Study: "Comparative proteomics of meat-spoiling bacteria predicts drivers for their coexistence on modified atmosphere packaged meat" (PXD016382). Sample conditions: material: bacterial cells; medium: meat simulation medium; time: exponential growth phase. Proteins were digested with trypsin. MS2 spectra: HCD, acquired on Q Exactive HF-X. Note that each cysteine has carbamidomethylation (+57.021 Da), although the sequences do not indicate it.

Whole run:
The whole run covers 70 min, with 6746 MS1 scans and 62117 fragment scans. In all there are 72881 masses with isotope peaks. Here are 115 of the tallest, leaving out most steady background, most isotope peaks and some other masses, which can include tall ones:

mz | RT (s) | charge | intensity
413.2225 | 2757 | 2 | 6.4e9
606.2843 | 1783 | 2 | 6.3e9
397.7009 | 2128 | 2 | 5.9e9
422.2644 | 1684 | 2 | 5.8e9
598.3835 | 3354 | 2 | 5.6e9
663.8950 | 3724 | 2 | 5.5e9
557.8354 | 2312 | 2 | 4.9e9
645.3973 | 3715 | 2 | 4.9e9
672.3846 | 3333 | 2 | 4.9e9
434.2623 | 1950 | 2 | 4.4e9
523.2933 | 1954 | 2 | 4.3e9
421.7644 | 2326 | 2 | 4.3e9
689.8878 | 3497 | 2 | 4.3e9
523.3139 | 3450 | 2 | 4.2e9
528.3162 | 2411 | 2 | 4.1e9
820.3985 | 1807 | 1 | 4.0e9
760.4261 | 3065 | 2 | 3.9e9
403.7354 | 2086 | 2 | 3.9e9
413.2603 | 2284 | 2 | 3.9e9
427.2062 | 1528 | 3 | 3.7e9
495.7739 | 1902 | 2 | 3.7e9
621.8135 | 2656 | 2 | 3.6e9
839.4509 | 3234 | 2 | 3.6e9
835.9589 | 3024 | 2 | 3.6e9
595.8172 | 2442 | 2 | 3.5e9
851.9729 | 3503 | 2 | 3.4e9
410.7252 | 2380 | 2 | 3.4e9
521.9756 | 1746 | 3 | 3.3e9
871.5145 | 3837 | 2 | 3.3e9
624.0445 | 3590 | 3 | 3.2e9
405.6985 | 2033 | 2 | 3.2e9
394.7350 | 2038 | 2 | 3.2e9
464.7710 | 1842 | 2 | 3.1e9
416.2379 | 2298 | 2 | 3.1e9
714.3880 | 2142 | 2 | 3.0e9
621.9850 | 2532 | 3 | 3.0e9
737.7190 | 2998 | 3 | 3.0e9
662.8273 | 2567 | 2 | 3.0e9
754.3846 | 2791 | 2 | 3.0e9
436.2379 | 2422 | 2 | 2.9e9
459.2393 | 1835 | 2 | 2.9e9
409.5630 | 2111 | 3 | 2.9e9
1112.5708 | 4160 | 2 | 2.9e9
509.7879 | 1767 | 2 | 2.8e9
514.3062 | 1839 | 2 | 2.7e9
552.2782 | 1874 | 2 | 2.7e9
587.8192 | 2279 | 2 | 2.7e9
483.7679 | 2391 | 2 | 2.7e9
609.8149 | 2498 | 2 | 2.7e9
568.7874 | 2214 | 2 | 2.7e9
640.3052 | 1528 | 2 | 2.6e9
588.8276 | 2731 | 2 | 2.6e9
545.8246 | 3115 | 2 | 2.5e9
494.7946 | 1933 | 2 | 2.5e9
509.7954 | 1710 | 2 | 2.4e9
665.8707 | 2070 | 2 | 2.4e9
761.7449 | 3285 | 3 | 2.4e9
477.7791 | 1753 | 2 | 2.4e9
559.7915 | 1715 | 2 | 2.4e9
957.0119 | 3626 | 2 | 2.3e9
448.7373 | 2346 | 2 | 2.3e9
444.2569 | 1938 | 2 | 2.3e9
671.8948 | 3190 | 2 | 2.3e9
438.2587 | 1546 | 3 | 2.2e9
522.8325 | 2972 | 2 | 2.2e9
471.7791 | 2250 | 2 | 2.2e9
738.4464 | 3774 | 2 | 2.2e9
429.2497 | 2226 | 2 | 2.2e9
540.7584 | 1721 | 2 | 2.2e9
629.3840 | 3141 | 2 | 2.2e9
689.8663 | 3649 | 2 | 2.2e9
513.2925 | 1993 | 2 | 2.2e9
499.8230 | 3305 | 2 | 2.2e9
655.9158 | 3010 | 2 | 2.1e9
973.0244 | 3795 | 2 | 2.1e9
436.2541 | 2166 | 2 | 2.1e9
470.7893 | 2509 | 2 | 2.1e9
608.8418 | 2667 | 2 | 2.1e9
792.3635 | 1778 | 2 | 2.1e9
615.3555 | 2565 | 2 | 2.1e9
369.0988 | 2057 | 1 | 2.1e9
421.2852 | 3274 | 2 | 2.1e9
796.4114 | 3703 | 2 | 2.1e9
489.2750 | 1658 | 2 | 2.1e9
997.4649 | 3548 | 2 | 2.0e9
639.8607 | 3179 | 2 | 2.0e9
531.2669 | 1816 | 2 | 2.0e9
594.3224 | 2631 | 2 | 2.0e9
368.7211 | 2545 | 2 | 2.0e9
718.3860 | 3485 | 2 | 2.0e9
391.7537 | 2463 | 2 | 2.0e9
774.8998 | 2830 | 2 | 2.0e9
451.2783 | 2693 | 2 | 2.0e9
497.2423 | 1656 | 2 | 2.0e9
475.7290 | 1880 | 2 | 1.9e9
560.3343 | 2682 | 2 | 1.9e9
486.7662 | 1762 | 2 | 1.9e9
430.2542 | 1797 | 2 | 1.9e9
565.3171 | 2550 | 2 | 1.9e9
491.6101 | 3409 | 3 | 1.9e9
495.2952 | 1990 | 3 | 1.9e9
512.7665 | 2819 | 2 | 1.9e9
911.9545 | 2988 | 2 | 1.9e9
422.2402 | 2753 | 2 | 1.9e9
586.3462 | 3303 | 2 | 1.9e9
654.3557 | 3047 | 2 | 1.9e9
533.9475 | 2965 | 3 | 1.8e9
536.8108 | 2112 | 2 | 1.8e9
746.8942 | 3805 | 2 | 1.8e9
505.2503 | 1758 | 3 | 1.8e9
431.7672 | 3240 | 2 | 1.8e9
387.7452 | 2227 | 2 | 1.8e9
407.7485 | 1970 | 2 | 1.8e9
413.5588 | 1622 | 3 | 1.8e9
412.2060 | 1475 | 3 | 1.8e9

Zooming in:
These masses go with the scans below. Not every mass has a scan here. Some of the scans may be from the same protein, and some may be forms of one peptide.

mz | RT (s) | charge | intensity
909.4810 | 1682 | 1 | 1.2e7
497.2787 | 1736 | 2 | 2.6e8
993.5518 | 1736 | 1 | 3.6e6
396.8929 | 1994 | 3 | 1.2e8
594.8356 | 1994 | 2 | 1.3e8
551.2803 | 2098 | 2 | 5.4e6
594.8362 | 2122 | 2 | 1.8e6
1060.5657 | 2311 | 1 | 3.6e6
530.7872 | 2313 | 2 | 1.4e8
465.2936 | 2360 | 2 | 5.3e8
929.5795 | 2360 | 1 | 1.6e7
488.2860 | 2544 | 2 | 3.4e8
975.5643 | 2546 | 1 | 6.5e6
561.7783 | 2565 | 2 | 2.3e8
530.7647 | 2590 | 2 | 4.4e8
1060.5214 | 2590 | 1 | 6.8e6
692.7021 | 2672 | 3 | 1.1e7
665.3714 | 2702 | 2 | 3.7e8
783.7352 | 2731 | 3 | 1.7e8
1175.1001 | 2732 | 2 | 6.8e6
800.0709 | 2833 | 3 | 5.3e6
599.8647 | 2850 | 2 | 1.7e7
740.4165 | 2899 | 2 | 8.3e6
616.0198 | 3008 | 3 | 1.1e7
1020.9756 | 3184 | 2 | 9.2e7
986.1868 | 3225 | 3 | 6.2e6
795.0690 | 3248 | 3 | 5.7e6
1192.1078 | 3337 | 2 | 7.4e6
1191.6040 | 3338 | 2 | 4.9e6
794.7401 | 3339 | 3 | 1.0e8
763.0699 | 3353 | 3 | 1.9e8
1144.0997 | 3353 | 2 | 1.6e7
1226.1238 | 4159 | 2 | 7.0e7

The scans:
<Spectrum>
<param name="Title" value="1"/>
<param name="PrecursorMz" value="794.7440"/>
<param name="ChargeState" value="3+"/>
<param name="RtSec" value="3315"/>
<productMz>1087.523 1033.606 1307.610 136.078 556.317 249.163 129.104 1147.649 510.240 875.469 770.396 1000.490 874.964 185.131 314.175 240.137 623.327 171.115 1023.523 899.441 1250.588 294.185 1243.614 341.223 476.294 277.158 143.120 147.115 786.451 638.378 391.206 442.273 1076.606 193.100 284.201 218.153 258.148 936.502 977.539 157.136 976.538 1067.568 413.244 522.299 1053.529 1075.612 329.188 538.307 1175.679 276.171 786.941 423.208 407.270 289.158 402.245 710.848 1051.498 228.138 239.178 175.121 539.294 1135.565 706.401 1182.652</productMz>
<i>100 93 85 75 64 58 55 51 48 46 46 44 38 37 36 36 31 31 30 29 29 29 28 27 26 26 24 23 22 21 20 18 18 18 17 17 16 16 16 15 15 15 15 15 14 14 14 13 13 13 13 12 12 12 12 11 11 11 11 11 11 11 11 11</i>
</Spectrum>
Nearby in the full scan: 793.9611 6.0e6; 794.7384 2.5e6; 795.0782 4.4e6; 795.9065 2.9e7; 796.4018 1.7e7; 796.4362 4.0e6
Hits: {"IYENNPVEAWVNHDQLLEAK": "strong"}
Protein: Aminopeptidase (CKN69_01890, A0A2R7ZYV4)
Matched peaks:
147.115  y1+
218.153  y2+
1067.568  y9+
874.964  y15++
1053.529  y18++
277.158  b2+
129.104  y1-H2O+
329.188  y3-H2O+
442.273  y4-H2O+
249.163  a2+
136.078  Y immonium
875.469  y15++ isotope

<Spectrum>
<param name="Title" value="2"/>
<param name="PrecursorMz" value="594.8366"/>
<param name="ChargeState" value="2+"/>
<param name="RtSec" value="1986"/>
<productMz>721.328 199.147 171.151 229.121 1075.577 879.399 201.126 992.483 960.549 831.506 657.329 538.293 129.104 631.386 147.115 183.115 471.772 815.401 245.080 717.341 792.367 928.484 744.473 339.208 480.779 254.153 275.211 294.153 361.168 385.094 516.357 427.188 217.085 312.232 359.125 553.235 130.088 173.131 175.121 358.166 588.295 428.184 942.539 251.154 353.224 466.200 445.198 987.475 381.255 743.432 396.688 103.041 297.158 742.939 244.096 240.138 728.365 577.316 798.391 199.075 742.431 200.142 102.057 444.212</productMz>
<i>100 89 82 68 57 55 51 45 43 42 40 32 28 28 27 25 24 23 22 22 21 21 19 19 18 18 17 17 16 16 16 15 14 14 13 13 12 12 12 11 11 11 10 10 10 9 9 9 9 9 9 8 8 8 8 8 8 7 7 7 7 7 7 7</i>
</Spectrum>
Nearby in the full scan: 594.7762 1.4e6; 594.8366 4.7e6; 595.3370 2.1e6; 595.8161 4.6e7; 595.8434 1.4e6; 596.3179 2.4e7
Hits: {"IDESIDQIKK": "very strong"}
Protein: Aminopeptidase (CKN69_01890, A0A2R7ZYV4)
Matched peaks:
147.115  y1+
275.211  y2+
516.357  y4+
631.386  y5+
744.473  y6+
831.506  y7+
960.549  y8+
480.779  y8++
1075.577  y9+
538.293  y9++
229.121  b2+
358.166  b3+
445.198  b4+
129.104  y1-H2O+
130.088  y1-NH3+
942.539  y8-H2O+
471.772  y8-H2O++
427.188  b4-H2O+
201.126  a2+
444.212  int. SIDQ
102.057  E immonium
Probably mixed in: VVISAPASGDM[+15.9949]K [z=2] - b2+ 199.147, y2+ 294.153, b3+ 312.232, y4+ 466.200, y5+ 553.235, y7+ 721.328, y8+ 792.367, y9+ 879.399, y10+ 992.483

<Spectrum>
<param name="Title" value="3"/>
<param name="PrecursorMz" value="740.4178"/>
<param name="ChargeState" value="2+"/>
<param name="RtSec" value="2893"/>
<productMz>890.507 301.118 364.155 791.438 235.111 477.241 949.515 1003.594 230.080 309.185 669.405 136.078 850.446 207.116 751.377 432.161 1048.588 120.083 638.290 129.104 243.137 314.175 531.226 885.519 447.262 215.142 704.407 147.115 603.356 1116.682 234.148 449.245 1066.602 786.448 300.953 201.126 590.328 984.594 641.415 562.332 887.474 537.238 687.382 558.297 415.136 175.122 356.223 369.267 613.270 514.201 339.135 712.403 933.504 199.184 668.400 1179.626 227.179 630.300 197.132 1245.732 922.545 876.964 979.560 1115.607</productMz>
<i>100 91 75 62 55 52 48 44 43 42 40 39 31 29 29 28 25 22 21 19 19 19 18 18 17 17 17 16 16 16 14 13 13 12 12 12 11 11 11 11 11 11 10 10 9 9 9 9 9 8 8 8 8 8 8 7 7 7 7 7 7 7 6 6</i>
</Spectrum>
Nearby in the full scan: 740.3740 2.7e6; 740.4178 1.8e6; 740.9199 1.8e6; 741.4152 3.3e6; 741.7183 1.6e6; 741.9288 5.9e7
Hits: {"YAELIVSTGVNVSK": "very strong"}
Protein: Aminopeptidase (CKN69_01890, A0A2R7ZYV4)
Matched peaks:
147.115  y1+
234.148  y2+
447.262  y4+
603.356  y6+
704.407  y7+
791.438  y8+
890.507  y9+
1003.594  y10+
1116.682  y11+
1245.732  y12+
235.111  b2+
364.155  b3+
477.241  b4+
590.328  b5+
129.104  y1-H2O+
687.382  y7-NH3+
207.116  a2+
449.245  a4+
562.332  a5+
199.184  int. LI-CO
215.142  int. EL-CO
227.179  int. LI
243.137  int. EL
314.175  int. AEL
356.223  int. ELI
136.078  Y immonium
Probably mixed in: DNAMVVVITNM[+15.9949]EK [z=2] - b2+ 230.080, b3+ 301.118, b4+ 432.161, y4+ 537.238, b6+ 630.300, y5+ 638.290, y6+ 751.377, y7+ 850.446, y8+ 949.515, y9+ 1048.588, y10+ 1179.626

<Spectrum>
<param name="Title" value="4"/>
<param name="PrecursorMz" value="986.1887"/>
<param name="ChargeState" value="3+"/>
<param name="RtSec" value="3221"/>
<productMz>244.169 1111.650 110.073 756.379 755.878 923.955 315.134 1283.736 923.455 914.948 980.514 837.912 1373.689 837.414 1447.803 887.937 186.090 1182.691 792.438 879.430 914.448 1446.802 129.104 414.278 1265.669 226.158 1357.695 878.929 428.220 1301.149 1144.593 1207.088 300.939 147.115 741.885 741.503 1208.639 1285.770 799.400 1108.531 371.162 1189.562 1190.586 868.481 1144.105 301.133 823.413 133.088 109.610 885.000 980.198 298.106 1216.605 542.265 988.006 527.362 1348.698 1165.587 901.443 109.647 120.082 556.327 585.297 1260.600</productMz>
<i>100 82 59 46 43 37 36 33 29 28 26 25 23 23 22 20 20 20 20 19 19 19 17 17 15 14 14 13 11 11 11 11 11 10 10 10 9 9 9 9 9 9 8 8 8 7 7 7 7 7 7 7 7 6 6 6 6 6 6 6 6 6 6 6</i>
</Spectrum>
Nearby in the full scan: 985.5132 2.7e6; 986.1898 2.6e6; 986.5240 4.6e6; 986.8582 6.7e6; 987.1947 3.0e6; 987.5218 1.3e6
Hits: {"ANELNKEQFDALHYTAPGTDLTIGLPK": "very strong"}
Protein: Aminopeptidase (CKN69_01890, A0A2R7ZYV4)
Matched peaks:
147.115  y1+
244.169  y2+
414.278  y4+
527.362  y5+
741.503  y7+
1111.650  y11+
556.327  y11++
1182.691  y12+
1283.736  y13+
1446.802  y14+
792.438  y15++
1144.105  y21++
186.090  b2+
315.134  b3+
428.220  b4+
542.265  b5+
799.400  b7+
1189.562  b10+
1260.600  b11+
1373.689  b12+
755.878  b13++
837.414  b14++
887.937  b15++
923.455  b16++
1108.531  b20++
129.104  y1-H2O+
226.158  y2-H2O+
298.106  b3-NH3+
878.929  b15-H2O++
879.430  b15-NH3++
914.448  b16-H2O++
914.948  b16-NH3++
1207.088  b22-NH3++
980.514  prec-NH3+++
301.133  int. HY
371.162  int. PGTD
585.297  int. PGTDLT
110.073  H immonium
120.082  F immonium
756.379  b13++ isotope
837.912  b14++ isotope
923.955  b16++ isotope
1447.803  y14+ isotope

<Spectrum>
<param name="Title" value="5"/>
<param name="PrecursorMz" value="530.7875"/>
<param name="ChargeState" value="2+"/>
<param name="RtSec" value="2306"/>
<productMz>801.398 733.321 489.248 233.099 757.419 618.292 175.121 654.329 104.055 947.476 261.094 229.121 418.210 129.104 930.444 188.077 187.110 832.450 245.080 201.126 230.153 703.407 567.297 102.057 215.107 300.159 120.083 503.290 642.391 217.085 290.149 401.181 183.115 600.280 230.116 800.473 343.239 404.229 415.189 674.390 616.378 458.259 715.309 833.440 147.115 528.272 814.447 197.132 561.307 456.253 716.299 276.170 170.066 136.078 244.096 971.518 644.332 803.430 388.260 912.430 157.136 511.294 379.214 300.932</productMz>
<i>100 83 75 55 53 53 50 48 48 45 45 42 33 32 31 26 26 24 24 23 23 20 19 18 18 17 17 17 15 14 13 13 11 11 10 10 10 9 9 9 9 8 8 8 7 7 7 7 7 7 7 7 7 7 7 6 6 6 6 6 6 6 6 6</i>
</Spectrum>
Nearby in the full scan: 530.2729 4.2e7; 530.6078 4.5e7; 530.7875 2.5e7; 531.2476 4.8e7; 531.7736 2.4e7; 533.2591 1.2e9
Compared with scan 2, this peptide measures about 128.10 Da lighter. Recurring here: scan 2's b2+ and y1+. Shifted by that mass: scan 2's y4+ to 388.260 (y3+ here), y5+ to 503.290 (y4+ here), y6+ to 616.378 (y5+ here), y7+ to 703.407 (y6+ here), y8+ to 832.450 (y7+ here).
Hits: {"IDESIDQIK": "very strong"}
Protein: Aminopeptidase (CKN69_01890, A0A2R7ZYV4)
Matched peaks:
147.115  y1+
388.260  y3+
503.290  y4+
616.378  y5+
703.407  y6+
832.450  y7+
947.476  y8+
229.121  b2+
129.104  y1-H2O+
814.447  y7-H2O+
930.444  y8-NH3+
201.126  a2+
102.057  E immonium
Probably mixed in: MEFSYQTR [z=2] - y1+ 175.121, b2+ 261.094, y2+ 276.170, y3+ 404.229, y4+ 567.297, y5+ 654.329, y6+ 801.398

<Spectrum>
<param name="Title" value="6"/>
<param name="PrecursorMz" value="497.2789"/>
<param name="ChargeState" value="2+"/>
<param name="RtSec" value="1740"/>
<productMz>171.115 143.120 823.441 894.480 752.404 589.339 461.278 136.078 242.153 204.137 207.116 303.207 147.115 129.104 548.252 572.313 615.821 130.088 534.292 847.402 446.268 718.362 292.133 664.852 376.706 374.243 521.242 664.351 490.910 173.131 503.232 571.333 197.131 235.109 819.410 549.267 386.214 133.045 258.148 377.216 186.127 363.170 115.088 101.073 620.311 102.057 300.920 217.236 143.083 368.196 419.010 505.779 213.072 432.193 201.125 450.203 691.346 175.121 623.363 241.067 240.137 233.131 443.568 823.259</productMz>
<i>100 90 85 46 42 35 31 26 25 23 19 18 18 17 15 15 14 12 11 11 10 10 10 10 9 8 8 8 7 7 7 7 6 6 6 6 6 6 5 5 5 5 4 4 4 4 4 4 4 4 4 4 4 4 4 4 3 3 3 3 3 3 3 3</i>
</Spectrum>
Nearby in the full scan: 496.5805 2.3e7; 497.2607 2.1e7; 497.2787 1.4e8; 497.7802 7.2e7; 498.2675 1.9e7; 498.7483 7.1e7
Hits: {"VAAYQSAVGK": "very strong"}
Protein: Aminopeptidase (CKN69_01890, A0A2R7ZYV4)
Matched peaks:
147.115  y1+
204.137  y2+
303.207  y3+
374.243  y4+
461.278  y5+
589.339  y6+
752.404  y7+
376.706  y7++
823.441  y8+
894.480  y9+
171.115  b2+
242.153  b3+
620.311  b6+
691.346  b7+
129.104  y1-H2O+
130.088  y1-NH3+
186.127  y2-H2O+
571.333  y6-H2O+
572.313  y6-NH3+
368.196  y7-NH3++
143.120  a2+
115.088  int. AA-CO
143.083  int. AA
207.116  int. AY-CO
235.109  int. AY
240.137  int. SAV-H2O
258.148  int. SAV
292.133  int. YQ
363.170  int. AYQ
450.203  int. AYQS
101.073  Q immonium
136.078  Y immonium
Probably mixed in: FREDLGEK [z=2] - y4+ 446.268, b4+ 548.252, b6+ 718.362, b7+ 847.402

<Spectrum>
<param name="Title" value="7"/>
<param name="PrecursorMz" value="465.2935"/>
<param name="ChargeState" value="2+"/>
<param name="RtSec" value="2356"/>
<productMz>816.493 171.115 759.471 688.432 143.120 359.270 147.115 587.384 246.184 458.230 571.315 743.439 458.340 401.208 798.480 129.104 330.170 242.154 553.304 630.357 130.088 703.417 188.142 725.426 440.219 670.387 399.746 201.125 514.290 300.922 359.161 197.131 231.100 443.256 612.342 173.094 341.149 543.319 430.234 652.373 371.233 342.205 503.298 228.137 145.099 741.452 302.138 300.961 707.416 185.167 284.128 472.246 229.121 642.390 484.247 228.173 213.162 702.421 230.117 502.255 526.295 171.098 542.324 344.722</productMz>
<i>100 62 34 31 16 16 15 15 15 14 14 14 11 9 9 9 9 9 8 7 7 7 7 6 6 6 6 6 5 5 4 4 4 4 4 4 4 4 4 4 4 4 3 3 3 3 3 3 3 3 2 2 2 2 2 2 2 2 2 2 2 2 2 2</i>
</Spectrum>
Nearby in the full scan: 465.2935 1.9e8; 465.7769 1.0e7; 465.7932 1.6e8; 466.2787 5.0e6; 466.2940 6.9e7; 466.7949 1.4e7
Hits: {"LGATEVIVK": "very strong"}
Protein: Aminopeptidase (CKN69_01890, A0A2R7ZYV4)
Matched peaks:
147.115  y1+
246.184  y2+
359.270  y3+
458.340  y4+
587.384  y5+
688.432  y6+
344.722  y6++
759.471  y7+
816.493  y8+
171.115  b2+
242.154  b3+
472.246  b5+
571.315  b6+
129.104  y1-H2O+
130.088  y1-NH3+
228.173  y2-H2O+
371.233  y7-H2O++
798.480  y8-H2O+
399.746  y8-H2O++
553.304  b6-H2O+
143.120  a2+
543.319  a6+
145.099  int. AT-CO
173.094  int. AT
185.167  int. VI-CO
201.125  int. EV-CO
213.162  int. VI
229.121  int. EV
230.117  int. GAT
231.100  int. TE
284.128  int. ATE-H2O
302.138  int. ATE
330.170  int. TEV
342.205  int. EVI
359.161  int. GATE
401.208  int. ATEV
443.256  int. TEVI

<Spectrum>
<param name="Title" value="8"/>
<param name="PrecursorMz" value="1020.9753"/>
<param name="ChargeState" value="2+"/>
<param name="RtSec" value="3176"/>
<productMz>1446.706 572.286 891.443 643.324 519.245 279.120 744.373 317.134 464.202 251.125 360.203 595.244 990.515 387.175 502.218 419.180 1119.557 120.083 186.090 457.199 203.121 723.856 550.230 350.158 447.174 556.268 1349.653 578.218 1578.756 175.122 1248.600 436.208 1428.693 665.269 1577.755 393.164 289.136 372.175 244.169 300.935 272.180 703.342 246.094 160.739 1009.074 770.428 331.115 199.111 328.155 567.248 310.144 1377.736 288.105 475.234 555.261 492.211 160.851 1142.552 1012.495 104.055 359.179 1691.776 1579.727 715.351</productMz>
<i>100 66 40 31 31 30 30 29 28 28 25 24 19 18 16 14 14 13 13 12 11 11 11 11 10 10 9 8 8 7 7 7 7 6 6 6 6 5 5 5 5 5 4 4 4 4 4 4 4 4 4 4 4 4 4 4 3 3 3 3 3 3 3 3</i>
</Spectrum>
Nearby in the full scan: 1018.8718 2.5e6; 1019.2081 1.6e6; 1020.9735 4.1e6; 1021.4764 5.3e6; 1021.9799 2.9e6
Hits: {"FMANMPTEEVFTAPDANR": "very strong"}
Protein: Aminopeptidase (CKN69_01890, A0A2R7ZYV4)
Matched peaks:
175.122  y1+
360.203  y3+
475.234  y4+
572.286  y5+
643.324  y6+
744.373  y7+
891.443  y8+
990.515  y9+
1119.557  y10+
1248.600  y11+
1349.653  y12+
1446.706  y13+
723.856  y13++
1577.755  y14+
279.120  b2+
350.158  b3+
464.202  b4+
595.244  b5+
555.261  y5-NH3+
1428.693  y13-H2O+
447.174  b4-NH3+
578.218  b5-NH3+
251.125  a2+
436.208  a4+
567.248  a5+
186.090  int. AN
199.111  int. PT
246.094  int. NM
310.144  int. PTE-H2O
317.134  int. MAN
328.155  int. PTE
457.199  int. PTEE
556.268  int. PTEEV
703.342  int. PTEEVF
104.055  M immonium
120.083  F immonium
1578.756  y14+ isotope

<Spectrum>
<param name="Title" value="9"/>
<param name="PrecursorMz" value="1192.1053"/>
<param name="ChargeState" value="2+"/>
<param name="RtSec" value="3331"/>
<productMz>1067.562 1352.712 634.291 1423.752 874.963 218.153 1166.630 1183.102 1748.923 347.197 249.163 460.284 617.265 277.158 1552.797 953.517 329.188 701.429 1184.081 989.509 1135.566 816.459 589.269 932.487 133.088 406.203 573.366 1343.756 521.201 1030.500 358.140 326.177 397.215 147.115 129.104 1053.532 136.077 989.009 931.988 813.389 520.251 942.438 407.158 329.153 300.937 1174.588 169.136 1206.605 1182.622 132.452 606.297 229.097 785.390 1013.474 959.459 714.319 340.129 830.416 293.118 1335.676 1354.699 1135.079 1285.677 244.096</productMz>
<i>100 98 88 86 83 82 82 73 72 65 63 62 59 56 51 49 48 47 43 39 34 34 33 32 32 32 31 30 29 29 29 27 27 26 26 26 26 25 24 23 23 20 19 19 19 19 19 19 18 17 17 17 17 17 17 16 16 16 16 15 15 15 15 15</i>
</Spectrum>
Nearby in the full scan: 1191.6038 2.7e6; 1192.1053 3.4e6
Hits: {"IYENNPVEAWVNHDQLLEAK isolated at M+1": "very strong"}
Protein: Aminopeptidase (CKN69_01890, A0A2R7ZYV4)
Matched peaks:
147.115  y1+
218.153  y2+
347.197  y3+
460.284  y4+
573.366  y5+
701.429  y6+
816.459  y7+
953.517  y8+
1067.562  y9+
1166.630  y10+
1352.712  y11+
1423.752  y12+
1552.797  y13+
1748.923  y15+
874.963  y15++
931.988  y16++
989.009  y17++
1053.532  y18++
277.158  b2+
406.203  b3+
520.251  b4+
634.291  b5+
830.416  b7+
959.459  b8+
1030.500  b9+
129.104  y1-H2O+
329.188  y3-H2O+
1335.676  y11-NH3+
617.265  b5-NH3+
714.319  b6-NH3+
813.389  b7-NH3+
942.438  b8-NH3+
1013.474  b9-NH3+
249.163  a2+
606.297  a5+
1183.102  prec-NH3++
229.097  int. NN
244.096  int. EN
293.118  int. YE
326.177  int. PVE
340.129  int. ENN-H2O
358.140  int. ENN
397.215  int. PVEA
407.158  int. YEN
136.077  Y immonium
932.487  y16++ isotope
989.509  y17++ isotope

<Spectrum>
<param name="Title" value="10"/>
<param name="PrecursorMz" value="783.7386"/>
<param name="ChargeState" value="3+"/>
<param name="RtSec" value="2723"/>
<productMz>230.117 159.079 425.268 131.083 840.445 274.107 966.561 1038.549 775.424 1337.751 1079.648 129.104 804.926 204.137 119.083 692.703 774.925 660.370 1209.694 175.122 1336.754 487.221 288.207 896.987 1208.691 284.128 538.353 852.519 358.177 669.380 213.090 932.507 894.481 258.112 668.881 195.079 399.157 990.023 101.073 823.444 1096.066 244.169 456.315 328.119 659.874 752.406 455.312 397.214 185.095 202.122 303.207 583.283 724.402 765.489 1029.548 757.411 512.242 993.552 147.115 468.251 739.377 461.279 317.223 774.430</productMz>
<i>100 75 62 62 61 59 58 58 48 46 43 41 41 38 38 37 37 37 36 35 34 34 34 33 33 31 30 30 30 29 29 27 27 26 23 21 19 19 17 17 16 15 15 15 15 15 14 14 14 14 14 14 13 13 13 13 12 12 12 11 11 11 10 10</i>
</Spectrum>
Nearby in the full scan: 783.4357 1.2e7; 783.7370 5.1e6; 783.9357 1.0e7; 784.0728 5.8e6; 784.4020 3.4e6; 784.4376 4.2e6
Against scan 6, the neutral mass is about 1355.65 Da heavier. Recurring here: scan 6's y1+, y2+, y3+, y5+, y7+, y8+ and y9+.
Hits: {"SADPDALAGVDTDKVAAYQSAVGK": "very strong"}
Protein: Aminopeptidase (CKN69_01890, A0A2R7ZYV4)
Matched peaks:
147.115  y1+
204.137  y2+
303.207  y3+
461.279  y5+
752.406  y7+
823.444  y8+
894.481  y9+
993.552  y10+
804.926  y16++
840.445  y17++
896.987  y18++
932.507  y19++
990.023  y20++
1038.549  y21++
692.703  y21+++
1096.066  y22++
159.079  b2+
274.107  b3+
129.104  y1-H2O+
1029.548  y21-H2O++
131.083  a2+
284.128  int. ADP
328.119  int. DPD
397.214  int. PDAL
399.157  int. ADPD
468.251  int. PDALA
101.073  Q immonium

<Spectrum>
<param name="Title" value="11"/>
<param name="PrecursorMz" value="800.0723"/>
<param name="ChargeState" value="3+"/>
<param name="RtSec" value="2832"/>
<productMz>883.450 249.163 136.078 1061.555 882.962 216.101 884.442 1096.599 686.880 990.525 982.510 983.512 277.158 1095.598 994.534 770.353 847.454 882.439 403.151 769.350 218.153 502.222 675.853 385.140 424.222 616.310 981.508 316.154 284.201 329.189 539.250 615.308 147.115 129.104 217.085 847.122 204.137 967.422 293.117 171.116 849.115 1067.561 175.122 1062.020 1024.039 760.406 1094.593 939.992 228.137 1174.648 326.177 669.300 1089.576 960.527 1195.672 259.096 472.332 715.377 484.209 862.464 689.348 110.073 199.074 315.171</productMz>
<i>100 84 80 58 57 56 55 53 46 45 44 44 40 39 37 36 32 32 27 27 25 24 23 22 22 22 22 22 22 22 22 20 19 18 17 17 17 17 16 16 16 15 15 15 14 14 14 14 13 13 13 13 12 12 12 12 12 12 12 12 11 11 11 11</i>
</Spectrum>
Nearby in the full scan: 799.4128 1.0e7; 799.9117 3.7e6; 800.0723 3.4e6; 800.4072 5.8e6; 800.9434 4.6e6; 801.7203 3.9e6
Hits: {"IYENNPVEAW[+15.9949]VNHDQLLEAK": "very weak"}
Protein: Aminopeptidase (CKN69_01890, A0A2R7ZYV4), if the peptide is right
Matched peaks:
147.115  y1+
218.153  y2+
1067.561  y9+
882.962  y15++
939.992  y16++
277.158  b2+
129.104  y1-H2O+
329.189  y3-H2O+
675.853  y11-H2O++
249.163  a2+
326.177  int. PVE
110.073  H immonium
136.078  Y immonium

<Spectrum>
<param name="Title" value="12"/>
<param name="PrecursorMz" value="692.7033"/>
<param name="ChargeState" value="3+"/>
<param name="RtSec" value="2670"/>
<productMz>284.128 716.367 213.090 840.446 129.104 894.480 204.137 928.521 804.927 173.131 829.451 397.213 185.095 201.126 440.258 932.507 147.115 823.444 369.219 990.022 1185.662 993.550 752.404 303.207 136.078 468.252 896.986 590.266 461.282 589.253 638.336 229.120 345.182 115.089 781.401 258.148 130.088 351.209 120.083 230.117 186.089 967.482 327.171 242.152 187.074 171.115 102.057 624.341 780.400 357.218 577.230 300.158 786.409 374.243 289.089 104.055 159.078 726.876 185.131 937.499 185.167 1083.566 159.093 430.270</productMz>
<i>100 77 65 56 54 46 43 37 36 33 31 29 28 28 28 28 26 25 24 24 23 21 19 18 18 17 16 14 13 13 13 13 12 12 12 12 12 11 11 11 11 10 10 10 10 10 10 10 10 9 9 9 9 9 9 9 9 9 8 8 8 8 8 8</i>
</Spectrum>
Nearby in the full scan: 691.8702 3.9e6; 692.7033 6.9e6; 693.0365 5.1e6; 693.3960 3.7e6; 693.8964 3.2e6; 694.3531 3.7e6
Relative to scan 10, the neutral mass is about 273.11 Da lighter. The peaks in common include that scan's y8+, y9+, y10+, y16++, y17++, y18++, y19++ and y20++.
Hits: {"PDALAGVDTDKVAAYQSAVGK": "very strong"}
Protein: Aminopeptidase (CKN69_01890, A0A2R7ZYV4)
Matched peaks:
147.115  y1+
204.137  y2+
303.207  y3+
374.243  y4+
461.282  y5+
752.404  y7+
823.444  y8+
894.480  y9+
993.550  y10+
726.876  y14++
804.927  y16++
840.446  y17++
896.986  y18++
932.507  y19++
990.022  y20++
213.090  b2+
284.128  b3+
397.213  b4+
468.252  b5+
624.341  b7+
129.104  y1-H2O+
130.088  y1-NH3+
357.218  y4-NH3+
185.095  a2+
369.219  a4+
440.258  a5+
159.078  int. SA
171.115  int. VA
185.131  int. AL
187.074  int. DA
242.152  int. LAG
258.148  int. SAV
300.158  int. DAL
327.171  int. TDK-H2O
345.182  int. TDK
136.078  Y immonium

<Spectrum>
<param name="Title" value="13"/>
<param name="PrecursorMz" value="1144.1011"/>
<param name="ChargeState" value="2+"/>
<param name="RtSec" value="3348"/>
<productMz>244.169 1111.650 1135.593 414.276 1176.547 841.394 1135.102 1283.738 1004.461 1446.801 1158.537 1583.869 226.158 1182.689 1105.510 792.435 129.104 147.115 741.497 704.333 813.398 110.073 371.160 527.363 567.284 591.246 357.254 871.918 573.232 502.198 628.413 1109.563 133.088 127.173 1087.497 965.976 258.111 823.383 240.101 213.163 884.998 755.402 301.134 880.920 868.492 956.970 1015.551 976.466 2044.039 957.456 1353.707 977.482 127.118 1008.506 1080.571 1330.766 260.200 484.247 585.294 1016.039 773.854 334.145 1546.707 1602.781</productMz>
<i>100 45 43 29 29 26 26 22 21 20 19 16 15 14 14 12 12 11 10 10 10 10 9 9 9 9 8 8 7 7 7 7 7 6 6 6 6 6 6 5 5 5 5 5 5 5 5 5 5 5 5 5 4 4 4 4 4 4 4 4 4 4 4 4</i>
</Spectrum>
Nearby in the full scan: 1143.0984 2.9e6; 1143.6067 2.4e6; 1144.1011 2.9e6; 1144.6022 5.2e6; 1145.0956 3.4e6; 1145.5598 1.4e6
Compared with scan 4, the neutral mass is about 669.36 Da lighter. The peaks in common include scan 4's y4+, y5+, y7+, y11+, y12+, y13+, y14+ and y15++. Shifted by that mass, divided by the ion's charge: scan 4's b11+ to 591.246 (b5+ here), b12+ to 704.333 (b6+ here), b20++ to 773.854 (b14++ here).
Hits: {"EQFDALHYTAPGTDLTIGLPK": "very strong"}
Protein: Aminopeptidase (CKN69_01890, A0A2R7ZYV4)
Matched peaks:
147.115  y1+
244.169  y2+
357.254  y3+
414.276  y4+
527.363  y5+
628.413  y6+
741.497  y7+
1111.650  y11+
1182.689  y12+
1283.738  y13+
1446.801  y14+
1583.869  y15+
792.435  y15++
1015.551  y19++
258.111  b2+
591.246  b5+
704.333  b6+
841.394  b7+
1004.461  b8+
1105.510  b9+
1176.547  b10+
1546.707  b14+
773.854  b14++
880.920  b16++
965.976  b18++
2044.039  b19+
129.104  y1-H2O+
226.158  y2-H2O+
240.101  b2-H2O+
502.198  b4-H2O+
823.383  b7-H2O+
1087.497  b9-H2O+
1158.537  b10-H2O+
871.918  b16-H2O++
956.970  b18-H2O++
957.456  b18-NH3++
813.398  a7+
976.466  a8+
1135.102  prec-H2O++
1135.593  prec-NH3++
301.134  int. HY
334.145  int. FDA
371.160  int. PGTD
484.247  int. PGTDL
585.294  int. PGTDLT
110.073  H immonium

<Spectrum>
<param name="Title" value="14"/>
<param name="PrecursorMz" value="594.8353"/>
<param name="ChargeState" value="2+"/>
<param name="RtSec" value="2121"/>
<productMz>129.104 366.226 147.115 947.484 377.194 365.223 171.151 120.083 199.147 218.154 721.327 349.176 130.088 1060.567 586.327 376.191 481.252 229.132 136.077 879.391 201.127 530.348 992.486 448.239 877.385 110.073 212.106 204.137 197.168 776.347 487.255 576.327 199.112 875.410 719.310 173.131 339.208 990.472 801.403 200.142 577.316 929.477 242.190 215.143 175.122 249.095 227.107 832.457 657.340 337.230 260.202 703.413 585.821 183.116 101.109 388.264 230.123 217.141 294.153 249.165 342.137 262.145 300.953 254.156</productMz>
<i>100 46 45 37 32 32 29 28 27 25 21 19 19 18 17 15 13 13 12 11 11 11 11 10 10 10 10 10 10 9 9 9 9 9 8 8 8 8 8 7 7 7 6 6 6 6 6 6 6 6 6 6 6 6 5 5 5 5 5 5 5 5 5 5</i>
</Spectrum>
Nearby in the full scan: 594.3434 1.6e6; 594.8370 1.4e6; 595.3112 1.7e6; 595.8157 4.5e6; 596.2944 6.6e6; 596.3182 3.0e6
Relative to scan 5, the neutral mass is about 128.10 Da heavier. Recurring here: scan 5's y1+, y3+, y6+, y7+ and y8+.
Hits: {"KIDESIDQIK": "very strong"}
Protein: Aminopeptidase (CKN69_01890, A0A2R7ZYV4)
Matched peaks:
147.115  y1+
260.202  y2+
388.264  y3+
703.413  y6+
832.457  y7+
947.484  y8+
1060.567  y9+
242.190  b2+
801.403  b7+
929.477  b8+
129.104  y1-H2O+
130.088  y1-NH3+
339.208  b3-H2O+
101.109  a1+
586.327  prec-NH3++

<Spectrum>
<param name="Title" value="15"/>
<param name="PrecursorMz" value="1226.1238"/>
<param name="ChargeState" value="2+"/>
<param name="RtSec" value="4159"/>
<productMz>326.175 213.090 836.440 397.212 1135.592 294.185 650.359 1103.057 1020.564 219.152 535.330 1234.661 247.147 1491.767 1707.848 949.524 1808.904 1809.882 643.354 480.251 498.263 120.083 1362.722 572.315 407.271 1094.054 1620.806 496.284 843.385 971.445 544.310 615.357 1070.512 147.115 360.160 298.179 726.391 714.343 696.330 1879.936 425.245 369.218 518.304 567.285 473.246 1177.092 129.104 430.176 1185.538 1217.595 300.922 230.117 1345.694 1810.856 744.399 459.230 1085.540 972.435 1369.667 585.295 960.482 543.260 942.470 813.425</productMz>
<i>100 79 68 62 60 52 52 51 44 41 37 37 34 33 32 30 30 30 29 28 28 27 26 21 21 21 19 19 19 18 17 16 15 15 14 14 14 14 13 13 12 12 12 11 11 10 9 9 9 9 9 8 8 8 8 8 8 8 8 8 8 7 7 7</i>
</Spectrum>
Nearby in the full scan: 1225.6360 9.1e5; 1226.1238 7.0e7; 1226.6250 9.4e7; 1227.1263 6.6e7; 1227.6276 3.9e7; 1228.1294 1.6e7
Hits: {"VFPDLATSEEQVDALWDQIFK": "very strong"}
Protein: Aminopeptidase (CKN69_01890, A0A2R7ZYV4)
Matched peaks:
147.115  y1+
294.185  y2+
407.271  y3+
535.330  y4+
650.359  y5+
836.440  y6+
949.524  y7+
1020.564  y8+
1135.592  y9+
1234.661  y10+
1362.722  y11+
1491.767  y12+
1620.806  y13+
1707.848  y14+
1808.904  y15+
1879.936  y16+
1103.057  y19++
247.147  b2+
459.230  b4+
572.315  b5+
643.354  b6+
744.399  b7+
960.482  b9+
1217.595  b11+
129.104  y1-H2O+
518.304  y4-NH3+
1345.694  y11-NH3+
1094.054  y19-H2O++
726.391  b7-H2O+
813.425  b8-H2O+
942.470  b9-H2O+
219.152  a2+
615.357  a6+
213.090  int. PD
326.175  int. PDL
360.160  int. FPD
397.212  int. PDLA
430.176  int. WDQ
473.246  int. FPDL
498.263  int. PDLAT
543.260  int. LWDQ
585.295  int. PDLATS
120.083  F immonium

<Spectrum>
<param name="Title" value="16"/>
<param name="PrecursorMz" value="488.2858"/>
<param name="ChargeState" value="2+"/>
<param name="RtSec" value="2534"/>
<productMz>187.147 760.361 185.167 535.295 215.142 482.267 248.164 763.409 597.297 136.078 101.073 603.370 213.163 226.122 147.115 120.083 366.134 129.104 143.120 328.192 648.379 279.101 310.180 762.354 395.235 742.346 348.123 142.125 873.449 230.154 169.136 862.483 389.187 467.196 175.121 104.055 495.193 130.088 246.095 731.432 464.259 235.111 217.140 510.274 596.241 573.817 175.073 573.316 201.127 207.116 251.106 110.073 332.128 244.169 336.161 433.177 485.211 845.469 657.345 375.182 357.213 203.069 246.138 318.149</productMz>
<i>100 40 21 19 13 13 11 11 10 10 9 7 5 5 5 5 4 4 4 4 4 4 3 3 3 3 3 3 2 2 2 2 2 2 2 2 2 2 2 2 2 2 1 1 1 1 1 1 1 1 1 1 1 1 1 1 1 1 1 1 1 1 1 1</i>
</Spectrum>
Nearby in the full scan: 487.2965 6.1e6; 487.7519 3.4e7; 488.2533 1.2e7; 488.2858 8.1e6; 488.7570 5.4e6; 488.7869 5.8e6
Hits: {"LVDIPQYK": "very strong"}
Protein: Aminopeptidase (CKN69_01890, A0A2R7ZYV4)
Matched peaks:
147.115  y1+
310.180  y2+
535.295  y4+
648.379  y5+
763.409  y6+
862.483  y7+
213.163  b2+
328.192  b3+
129.104  y1-H2O+
130.088  y1-NH3+
185.167  a2+
389.187  int. PQY
101.073  Q immonium
136.078  Y immonium

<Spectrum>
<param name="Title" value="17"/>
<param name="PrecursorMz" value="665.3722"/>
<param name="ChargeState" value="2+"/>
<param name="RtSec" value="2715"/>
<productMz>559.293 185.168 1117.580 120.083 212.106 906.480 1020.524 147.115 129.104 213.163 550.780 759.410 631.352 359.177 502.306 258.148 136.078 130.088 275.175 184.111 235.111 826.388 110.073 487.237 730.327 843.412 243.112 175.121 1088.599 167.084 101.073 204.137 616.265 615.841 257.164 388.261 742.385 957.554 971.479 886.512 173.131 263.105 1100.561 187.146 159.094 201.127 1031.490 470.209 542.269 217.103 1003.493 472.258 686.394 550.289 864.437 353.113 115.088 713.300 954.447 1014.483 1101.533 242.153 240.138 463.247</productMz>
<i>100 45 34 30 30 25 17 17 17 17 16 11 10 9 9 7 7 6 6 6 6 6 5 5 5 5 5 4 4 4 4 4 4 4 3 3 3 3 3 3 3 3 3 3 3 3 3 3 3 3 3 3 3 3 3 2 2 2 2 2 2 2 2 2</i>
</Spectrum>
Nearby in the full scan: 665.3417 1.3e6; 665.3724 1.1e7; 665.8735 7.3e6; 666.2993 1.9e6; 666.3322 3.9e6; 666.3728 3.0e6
Hits: {"VLPNFQENLQK": "very strong"}
Protein: Aminopeptidase (CKN69_01890, A0A2R7ZYV4)
Matched peaks:
147.115  y1+
275.175  y2+
388.261  y3+
502.306  y4+
631.352  y5+
759.410  y6+
906.480  y7+
1020.524  y8+
1117.580  y9+
559.293  y9++
615.841  y10++
213.163  b2+
129.104  y1-H2O+
130.088  y1-NH3+
257.164  y2-H2O+
258.148  y2-NH3+
742.385  y6-NH3+
1003.493  y8-NH3+
1100.561  y9-NH3+
550.289  y9-H2O++
550.780  y9-NH3++
185.168  a2+
184.111  int. PN-CO
212.106  int. PN
242.153  int. LQ
359.177  int. PNF
472.258  int. LPNF
487.237  int. PNFQ
730.327  int. PNFQEN
101.073  Q immonium
120.083  F immonium

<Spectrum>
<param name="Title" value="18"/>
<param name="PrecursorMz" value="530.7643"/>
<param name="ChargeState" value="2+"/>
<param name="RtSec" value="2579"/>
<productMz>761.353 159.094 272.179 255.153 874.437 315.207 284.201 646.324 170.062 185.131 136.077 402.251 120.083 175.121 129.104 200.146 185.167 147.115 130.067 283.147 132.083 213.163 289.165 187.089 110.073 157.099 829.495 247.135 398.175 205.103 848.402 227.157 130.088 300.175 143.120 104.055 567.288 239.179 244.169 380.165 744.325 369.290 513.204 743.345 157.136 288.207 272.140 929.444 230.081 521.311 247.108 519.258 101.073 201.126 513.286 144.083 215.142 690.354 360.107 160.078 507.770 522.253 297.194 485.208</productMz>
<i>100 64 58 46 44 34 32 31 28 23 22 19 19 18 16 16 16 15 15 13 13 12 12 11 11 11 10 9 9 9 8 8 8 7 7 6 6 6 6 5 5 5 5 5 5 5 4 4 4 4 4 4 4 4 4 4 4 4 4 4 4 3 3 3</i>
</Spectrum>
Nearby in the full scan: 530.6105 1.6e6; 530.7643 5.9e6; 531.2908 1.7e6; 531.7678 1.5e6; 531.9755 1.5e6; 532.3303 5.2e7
Hits: {"WLDDEINR": "very strong"}
Protein: Aminopeptidase (CKN69_01890, A0A2R7ZYV4)
Matched peaks:
175.121  y1+
289.165  y2+
402.251  y3+
646.324  y5+
761.353  y6+
874.437  y7+
300.175  b2+
272.140  y2-NH3+
513.286  y4-H2O+
743.345  y6-H2O+
744.325  y6-NH3+
272.179  a2+
522.253  prec-NH3++
360.107  int. DDE
159.094  W immonium

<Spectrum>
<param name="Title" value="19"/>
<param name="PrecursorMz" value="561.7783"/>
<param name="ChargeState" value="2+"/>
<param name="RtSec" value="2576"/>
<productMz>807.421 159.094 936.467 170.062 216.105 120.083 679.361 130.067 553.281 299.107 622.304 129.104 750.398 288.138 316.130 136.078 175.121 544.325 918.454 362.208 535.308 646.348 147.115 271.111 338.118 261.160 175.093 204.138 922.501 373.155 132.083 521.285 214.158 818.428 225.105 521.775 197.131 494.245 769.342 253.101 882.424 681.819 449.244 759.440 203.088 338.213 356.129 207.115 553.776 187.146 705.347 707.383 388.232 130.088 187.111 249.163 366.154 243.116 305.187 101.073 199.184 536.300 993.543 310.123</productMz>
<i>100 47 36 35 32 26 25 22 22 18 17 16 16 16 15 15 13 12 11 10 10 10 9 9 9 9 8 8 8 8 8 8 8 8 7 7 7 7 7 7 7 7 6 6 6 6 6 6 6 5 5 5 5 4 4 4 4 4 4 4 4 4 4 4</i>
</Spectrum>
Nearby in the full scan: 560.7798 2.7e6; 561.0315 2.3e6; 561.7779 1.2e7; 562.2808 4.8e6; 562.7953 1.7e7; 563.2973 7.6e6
Hits: {"WEGAGSFNVR": "very strong"}
Protein: Aminopeptidase (CKN69_01890, A0A2R7ZYV4)
Matched peaks:
175.121  y1+
388.232  y3+
535.308  y4+
679.361  y6+
750.398  y7+
807.421  y8+
936.467  y9+
316.130  b2+
373.155  b3+
918.454  y9-H2O+
288.138  a2+
120.083  F immonium
159.094  W immonium
Probably mixed in: QLLM[+15.9949]GAGFDR [z=2] - y4+ 494.245, y6+ 622.304, y7+ 769.342, y8+ 882.424

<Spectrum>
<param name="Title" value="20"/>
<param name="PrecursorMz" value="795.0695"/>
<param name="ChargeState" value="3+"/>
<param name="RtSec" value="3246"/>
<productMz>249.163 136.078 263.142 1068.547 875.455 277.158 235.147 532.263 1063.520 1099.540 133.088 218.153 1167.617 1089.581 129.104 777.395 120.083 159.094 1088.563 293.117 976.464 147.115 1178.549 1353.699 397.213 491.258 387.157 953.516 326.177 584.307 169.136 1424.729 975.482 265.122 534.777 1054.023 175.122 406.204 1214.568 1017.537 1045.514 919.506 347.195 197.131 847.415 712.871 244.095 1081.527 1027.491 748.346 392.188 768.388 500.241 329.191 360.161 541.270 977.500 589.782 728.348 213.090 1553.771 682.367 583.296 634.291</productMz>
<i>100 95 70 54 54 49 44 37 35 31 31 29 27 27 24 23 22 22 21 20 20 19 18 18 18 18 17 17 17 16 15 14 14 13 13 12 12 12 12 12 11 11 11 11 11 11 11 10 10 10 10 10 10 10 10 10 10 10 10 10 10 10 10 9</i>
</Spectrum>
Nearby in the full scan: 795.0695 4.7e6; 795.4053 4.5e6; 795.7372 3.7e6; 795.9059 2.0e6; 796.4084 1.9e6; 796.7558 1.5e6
Against scan 1, the neutral mass is about 0.98 Da heavier. Shared peaks include that scan's b2+, y1+ and y2+. Moved by the same mass, divided by the ion's charge: scan 1's y9+ to 1068.547, y15++ to 875.455, y18++ to 1054.023.
Hits: {"IYENNPVEAWVN[+0.9840]HDQLLEAK": "very strong"}
Protein: Aminopeptidase (CKN69_01890, A0A2R7ZYV4)
Matched peaks:
147.115  y1+
218.153  y2+
347.195  y3+
953.516  y8+
1068.547  y9+
534.777  y9++
1167.617  y10+
584.307  y10++
1353.699  y11+
1424.729  y12+
712.871  y12++
1553.771  y13+
777.395  y13++
875.455  y15++
1054.023  y18++
277.158  b2+
406.204  b3+
634.291  b5+
129.104  y1-H2O+
768.388  y13-H2O++
1045.514  y18-NH3++
249.163  a2+
169.136  int. PV-CO
197.131  int. PV
244.095  int. EN
265.122  int. YE-CO
293.117  int. YE
326.177  int. PVE
397.213  int. PVEA
583.296  int. PVEAW
682.367  int. PVEAWV
136.078  Y immonium
159.094  W immonium

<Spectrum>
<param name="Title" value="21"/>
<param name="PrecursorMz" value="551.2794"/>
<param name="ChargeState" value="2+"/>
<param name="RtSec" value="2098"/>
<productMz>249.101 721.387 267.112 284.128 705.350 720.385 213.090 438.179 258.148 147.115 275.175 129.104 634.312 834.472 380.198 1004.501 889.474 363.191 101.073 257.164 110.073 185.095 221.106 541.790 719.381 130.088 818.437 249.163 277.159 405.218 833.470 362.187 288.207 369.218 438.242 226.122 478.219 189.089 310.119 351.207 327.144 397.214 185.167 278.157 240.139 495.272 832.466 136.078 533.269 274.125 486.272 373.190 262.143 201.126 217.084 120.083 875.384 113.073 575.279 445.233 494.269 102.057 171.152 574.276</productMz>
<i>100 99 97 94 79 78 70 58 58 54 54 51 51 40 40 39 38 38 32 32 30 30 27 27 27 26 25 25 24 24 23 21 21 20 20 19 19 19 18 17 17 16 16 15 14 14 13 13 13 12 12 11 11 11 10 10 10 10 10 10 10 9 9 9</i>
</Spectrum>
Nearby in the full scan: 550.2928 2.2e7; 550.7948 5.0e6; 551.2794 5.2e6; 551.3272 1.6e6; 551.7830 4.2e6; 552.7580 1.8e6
Against scan 12, this peptide measures about 974.54 Da lighter. Shared peaks include that scan's b2+, b3+, b4+ and y1+.
Hits: {"PDALAGVDTDK": "very strong"}
Protein: Aminopeptidase (CKN69_01890, A0A2R7ZYV4)
Matched peaks:
147.115  y1+
262.143  y2+
363.191  y3+
478.219  y4+
634.312  y6+
705.350  y7+
818.437  y8+
889.474  y9+
1004.501  y10+
213.090  b2+
284.128  b3+
397.214  b4+
129.104  y1-H2O+
130.088  y1-NH3+
185.095  a2+
369.218  a4+

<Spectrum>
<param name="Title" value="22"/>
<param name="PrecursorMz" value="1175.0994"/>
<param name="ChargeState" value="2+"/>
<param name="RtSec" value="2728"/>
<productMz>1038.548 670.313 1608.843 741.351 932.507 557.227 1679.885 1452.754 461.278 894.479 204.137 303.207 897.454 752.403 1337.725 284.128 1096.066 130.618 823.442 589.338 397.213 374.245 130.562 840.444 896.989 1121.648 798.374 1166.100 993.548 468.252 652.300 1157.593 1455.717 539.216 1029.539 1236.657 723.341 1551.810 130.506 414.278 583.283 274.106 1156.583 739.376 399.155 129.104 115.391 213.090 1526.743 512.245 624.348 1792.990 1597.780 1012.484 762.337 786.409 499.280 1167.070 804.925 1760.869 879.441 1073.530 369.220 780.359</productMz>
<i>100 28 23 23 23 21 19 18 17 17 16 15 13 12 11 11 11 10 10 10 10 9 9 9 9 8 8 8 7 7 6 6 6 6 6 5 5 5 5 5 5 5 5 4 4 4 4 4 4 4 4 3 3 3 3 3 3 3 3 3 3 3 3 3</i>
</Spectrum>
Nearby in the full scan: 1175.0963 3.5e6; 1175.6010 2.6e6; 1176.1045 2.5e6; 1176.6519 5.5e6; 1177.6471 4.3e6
Same neutral mass as scan 10, at another charge and at about the same time. The peaks in common include that scan's y9+, y10+, y16++, y17++, y18++, y19++, y21++ and y22++.
Hits: {"SADPDALAGVDTDKVAAYQSAVGK": "very strong"}
Protein: Aminopeptidase (CKN69_01890, A0A2R7ZYV4)
Matched peaks:
204.137  y2+
303.207  y3+
374.245  y4+
461.278  y5+
589.338  y6+
752.403  y7+
823.442  y8+
894.479  y9+
993.548  y10+
1121.648  y11+
1337.725  y13+
1452.754  y14+
1551.810  y15+
1608.843  y16+
804.925  y16++
1679.885  y17+
840.444  y17++
896.989  y18++
932.507  y19++
1038.548  y21++
1096.066  y22++
274.106  b3+
557.227  b6+
670.313  b7+
741.351  b8+
798.374  b9+
1455.717  b15+
1526.743  b16+
1597.780  b17+
1760.869  b18+
1073.530  b22++
129.104  y1-H2O+
1029.539  y21-H2O++
539.216  b6-H2O+
652.300  b7-H2O+
723.341  b8-H2O+
780.359  b9-H2O+
1166.100  prec-H2O++
213.090  int. DP
284.128  int. ADP
397.213  int. PDAL
399.155  int. ADPD
468.252  int. PDALA

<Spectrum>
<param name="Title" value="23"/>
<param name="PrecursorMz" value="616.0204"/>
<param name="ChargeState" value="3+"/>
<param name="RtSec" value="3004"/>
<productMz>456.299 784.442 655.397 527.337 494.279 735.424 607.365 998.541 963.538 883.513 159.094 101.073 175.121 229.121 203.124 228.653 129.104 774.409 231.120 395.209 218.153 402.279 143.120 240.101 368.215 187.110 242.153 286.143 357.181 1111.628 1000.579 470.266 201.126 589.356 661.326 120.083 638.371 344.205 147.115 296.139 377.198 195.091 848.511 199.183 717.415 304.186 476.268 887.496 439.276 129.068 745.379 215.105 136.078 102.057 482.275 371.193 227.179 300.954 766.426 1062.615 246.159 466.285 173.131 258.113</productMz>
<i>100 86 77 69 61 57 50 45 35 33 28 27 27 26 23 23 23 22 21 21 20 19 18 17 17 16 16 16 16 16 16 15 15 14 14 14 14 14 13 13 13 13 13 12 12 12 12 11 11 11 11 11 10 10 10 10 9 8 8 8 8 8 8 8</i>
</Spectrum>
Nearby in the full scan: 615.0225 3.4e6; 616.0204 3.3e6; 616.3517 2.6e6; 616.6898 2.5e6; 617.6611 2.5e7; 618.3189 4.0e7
Hits: {"GHTVVLQIDVEQAPLAR": "very strong"}
Protein: Aminopeptidase (CKN69_01890, A0A2R7ZYV4)
Matched peaks:
175.121  y1+
246.159  y2+
456.299  y4+
228.653  y4++
527.337  y5+
655.397  y6+
784.442  y7+
883.513  y8+
998.541  y9+
1111.628  y10+
195.091  b2+
296.139  b3+
395.209  b4+
494.279  b5+
607.365  b6+
304.186  b6++
735.424  b7+
368.215  b7++
848.511  b8+
963.538  b9+
482.275  b9++
1062.615  b10+
439.276  y4-NH3+
638.371  y6-NH3+
766.426  y7-H2O+
377.198  b4-H2O+
476.268  b5-H2O+
589.356  b6-H2O+
717.415  b7-H2O+
466.285  a5+
173.131  int. TV-CO
187.110  int. DV-CO
201.126  int. TV
215.105  int. DV
229.121  int. ID
240.101  int. EQ-H2O
242.153  int. LQ
258.113  int. EQ
357.181  int. QID
470.266  int. LQID
101.073  Q immonium
102.057  E immonium
Probably mixed in: MVLILAQDEAK [z=2] - y1+ 147.115, y2+ 218.153, b2+ 231.120, b3+ 344.205, y6+ 661.326, y7+ 774.409, y8+ 887.496, y9+ 1000.579

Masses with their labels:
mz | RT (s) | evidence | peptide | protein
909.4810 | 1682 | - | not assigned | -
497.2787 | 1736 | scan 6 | VAAYQSAVGK | Aminopeptidase (A0A2R7ZYV4)
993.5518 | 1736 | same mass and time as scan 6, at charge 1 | VAAYQSAVGK | Aminopeptidase (A0A2R7ZYV4)
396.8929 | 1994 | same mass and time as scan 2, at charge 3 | IDESIDQIKK | Aminopeptidase (A0A2R7ZYV4)
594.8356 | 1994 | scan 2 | IDESIDQIKK | Aminopeptidase (A0A2R7ZYV4)
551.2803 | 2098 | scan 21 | PDALAGVDTDK | Aminopeptidase (A0A2R7ZYV4)
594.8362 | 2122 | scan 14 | KIDESIDQIK | Aminopeptidase (A0A2R7ZYV4)
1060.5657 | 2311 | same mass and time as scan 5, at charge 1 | IDESIDQIK | Aminopeptidase (A0A2R7ZYV4)
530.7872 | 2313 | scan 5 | IDESIDQIK | Aminopeptidase (A0A2R7ZYV4)
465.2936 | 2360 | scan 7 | LGATEVIVK | Aminopeptidase (A0A2R7ZYV4)
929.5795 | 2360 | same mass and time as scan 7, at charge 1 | LGATEVIVK | Aminopeptidase (A0A2R7ZYV4)
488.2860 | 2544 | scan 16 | LVDIPQYK | Aminopeptidase (A0A2R7ZYV4)
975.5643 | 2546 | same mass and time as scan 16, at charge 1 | LVDIPQYK | Aminopeptidase (A0A2R7ZYV4)
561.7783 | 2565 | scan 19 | WEGAGSFNVR | Aminopeptidase (A0A2R7ZYV4)
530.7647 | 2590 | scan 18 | WLDDEINR | Aminopeptidase (A0A2R7ZYV4)
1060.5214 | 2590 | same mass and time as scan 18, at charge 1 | WLDDEINR | Aminopeptidase (A0A2R7ZYV4)
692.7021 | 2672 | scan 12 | PDALAGVDTDKVAAYQSAVGK | Aminopeptidase (A0A2R7ZYV4)
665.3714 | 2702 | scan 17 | VLPNFQENLQK | Aminopeptidase (A0A2R7ZYV4)
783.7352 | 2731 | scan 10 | SADPDALAGVDTDKVAAYQSAVGK | Aminopeptidase (A0A2R7ZYV4)
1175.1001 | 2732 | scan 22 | SADPDALAGVDTDKVAAYQSAVGK | Aminopeptidase (A0A2R7ZYV4)
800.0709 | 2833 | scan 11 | IYENNPVEAW[+15.9949]VNHDQLLEAK (only a guess) | Aminopeptidase (A0A2R7ZYV4), if the peptide is right
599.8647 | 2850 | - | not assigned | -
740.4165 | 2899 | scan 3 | YAELIVSTGVNVSK | Aminopeptidase (A0A2R7ZYV4)
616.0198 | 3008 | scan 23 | GHTVVLQIDVEQAPLAR | Aminopeptidase (A0A2R7ZYV4)
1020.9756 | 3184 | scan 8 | FMANMPTEEVFTAPDANR | Aminopeptidase (A0A2R7ZYV4)
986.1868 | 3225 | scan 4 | ANELNKEQFDALHYTAPGTDLTIGLPK | Aminopeptidase (A0A2R7ZYV4)
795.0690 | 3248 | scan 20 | IYENNPVEAWVN[+0.9840]HDQLLEAK | Aminopeptidase (A0A2R7ZYV4)
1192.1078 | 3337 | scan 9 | IYENNPVEAWVNHDQLLEAK isolated at M+1 | Aminopeptidase (A0A2R7ZYV4)
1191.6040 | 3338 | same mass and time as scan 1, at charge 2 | IYENNPVEAWVNHDQLLEAK | Aminopeptidase (A0A2R7ZYV4)
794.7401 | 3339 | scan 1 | IYENNPVEAWVNHDQLLEAK | Aminopeptidase (A0A2R7ZYV4)
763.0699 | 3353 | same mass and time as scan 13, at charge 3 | EQFDALHYTAPGTDLTIGLPK | Aminopeptidase (A0A2R7ZYV4)
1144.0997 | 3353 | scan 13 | EQFDALHYTAPGTDLTIGLPK | Aminopeptidase (A0A2R7ZYV4)
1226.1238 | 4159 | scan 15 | VFPDLATSEEQVDALWDQIFK | Aminopeptidase (A0A2R7ZYV4)

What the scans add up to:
- Scans 1, 2, 3, 4, 5, 6, 7, 8, 9, 10, 12, 13, 14, 15, 16, 17, 18, 19, 20, 21, 22 and 23: 19 peptides of Aminopeptidase (CKN69_01890, A0A2R7ZYV4). These scans cover residues 2-43, 52-68, 79-96, 105-128, 158-178, 182-228, 232-241 and 245-262 of its 412 residues. Scan 11 may belong here too.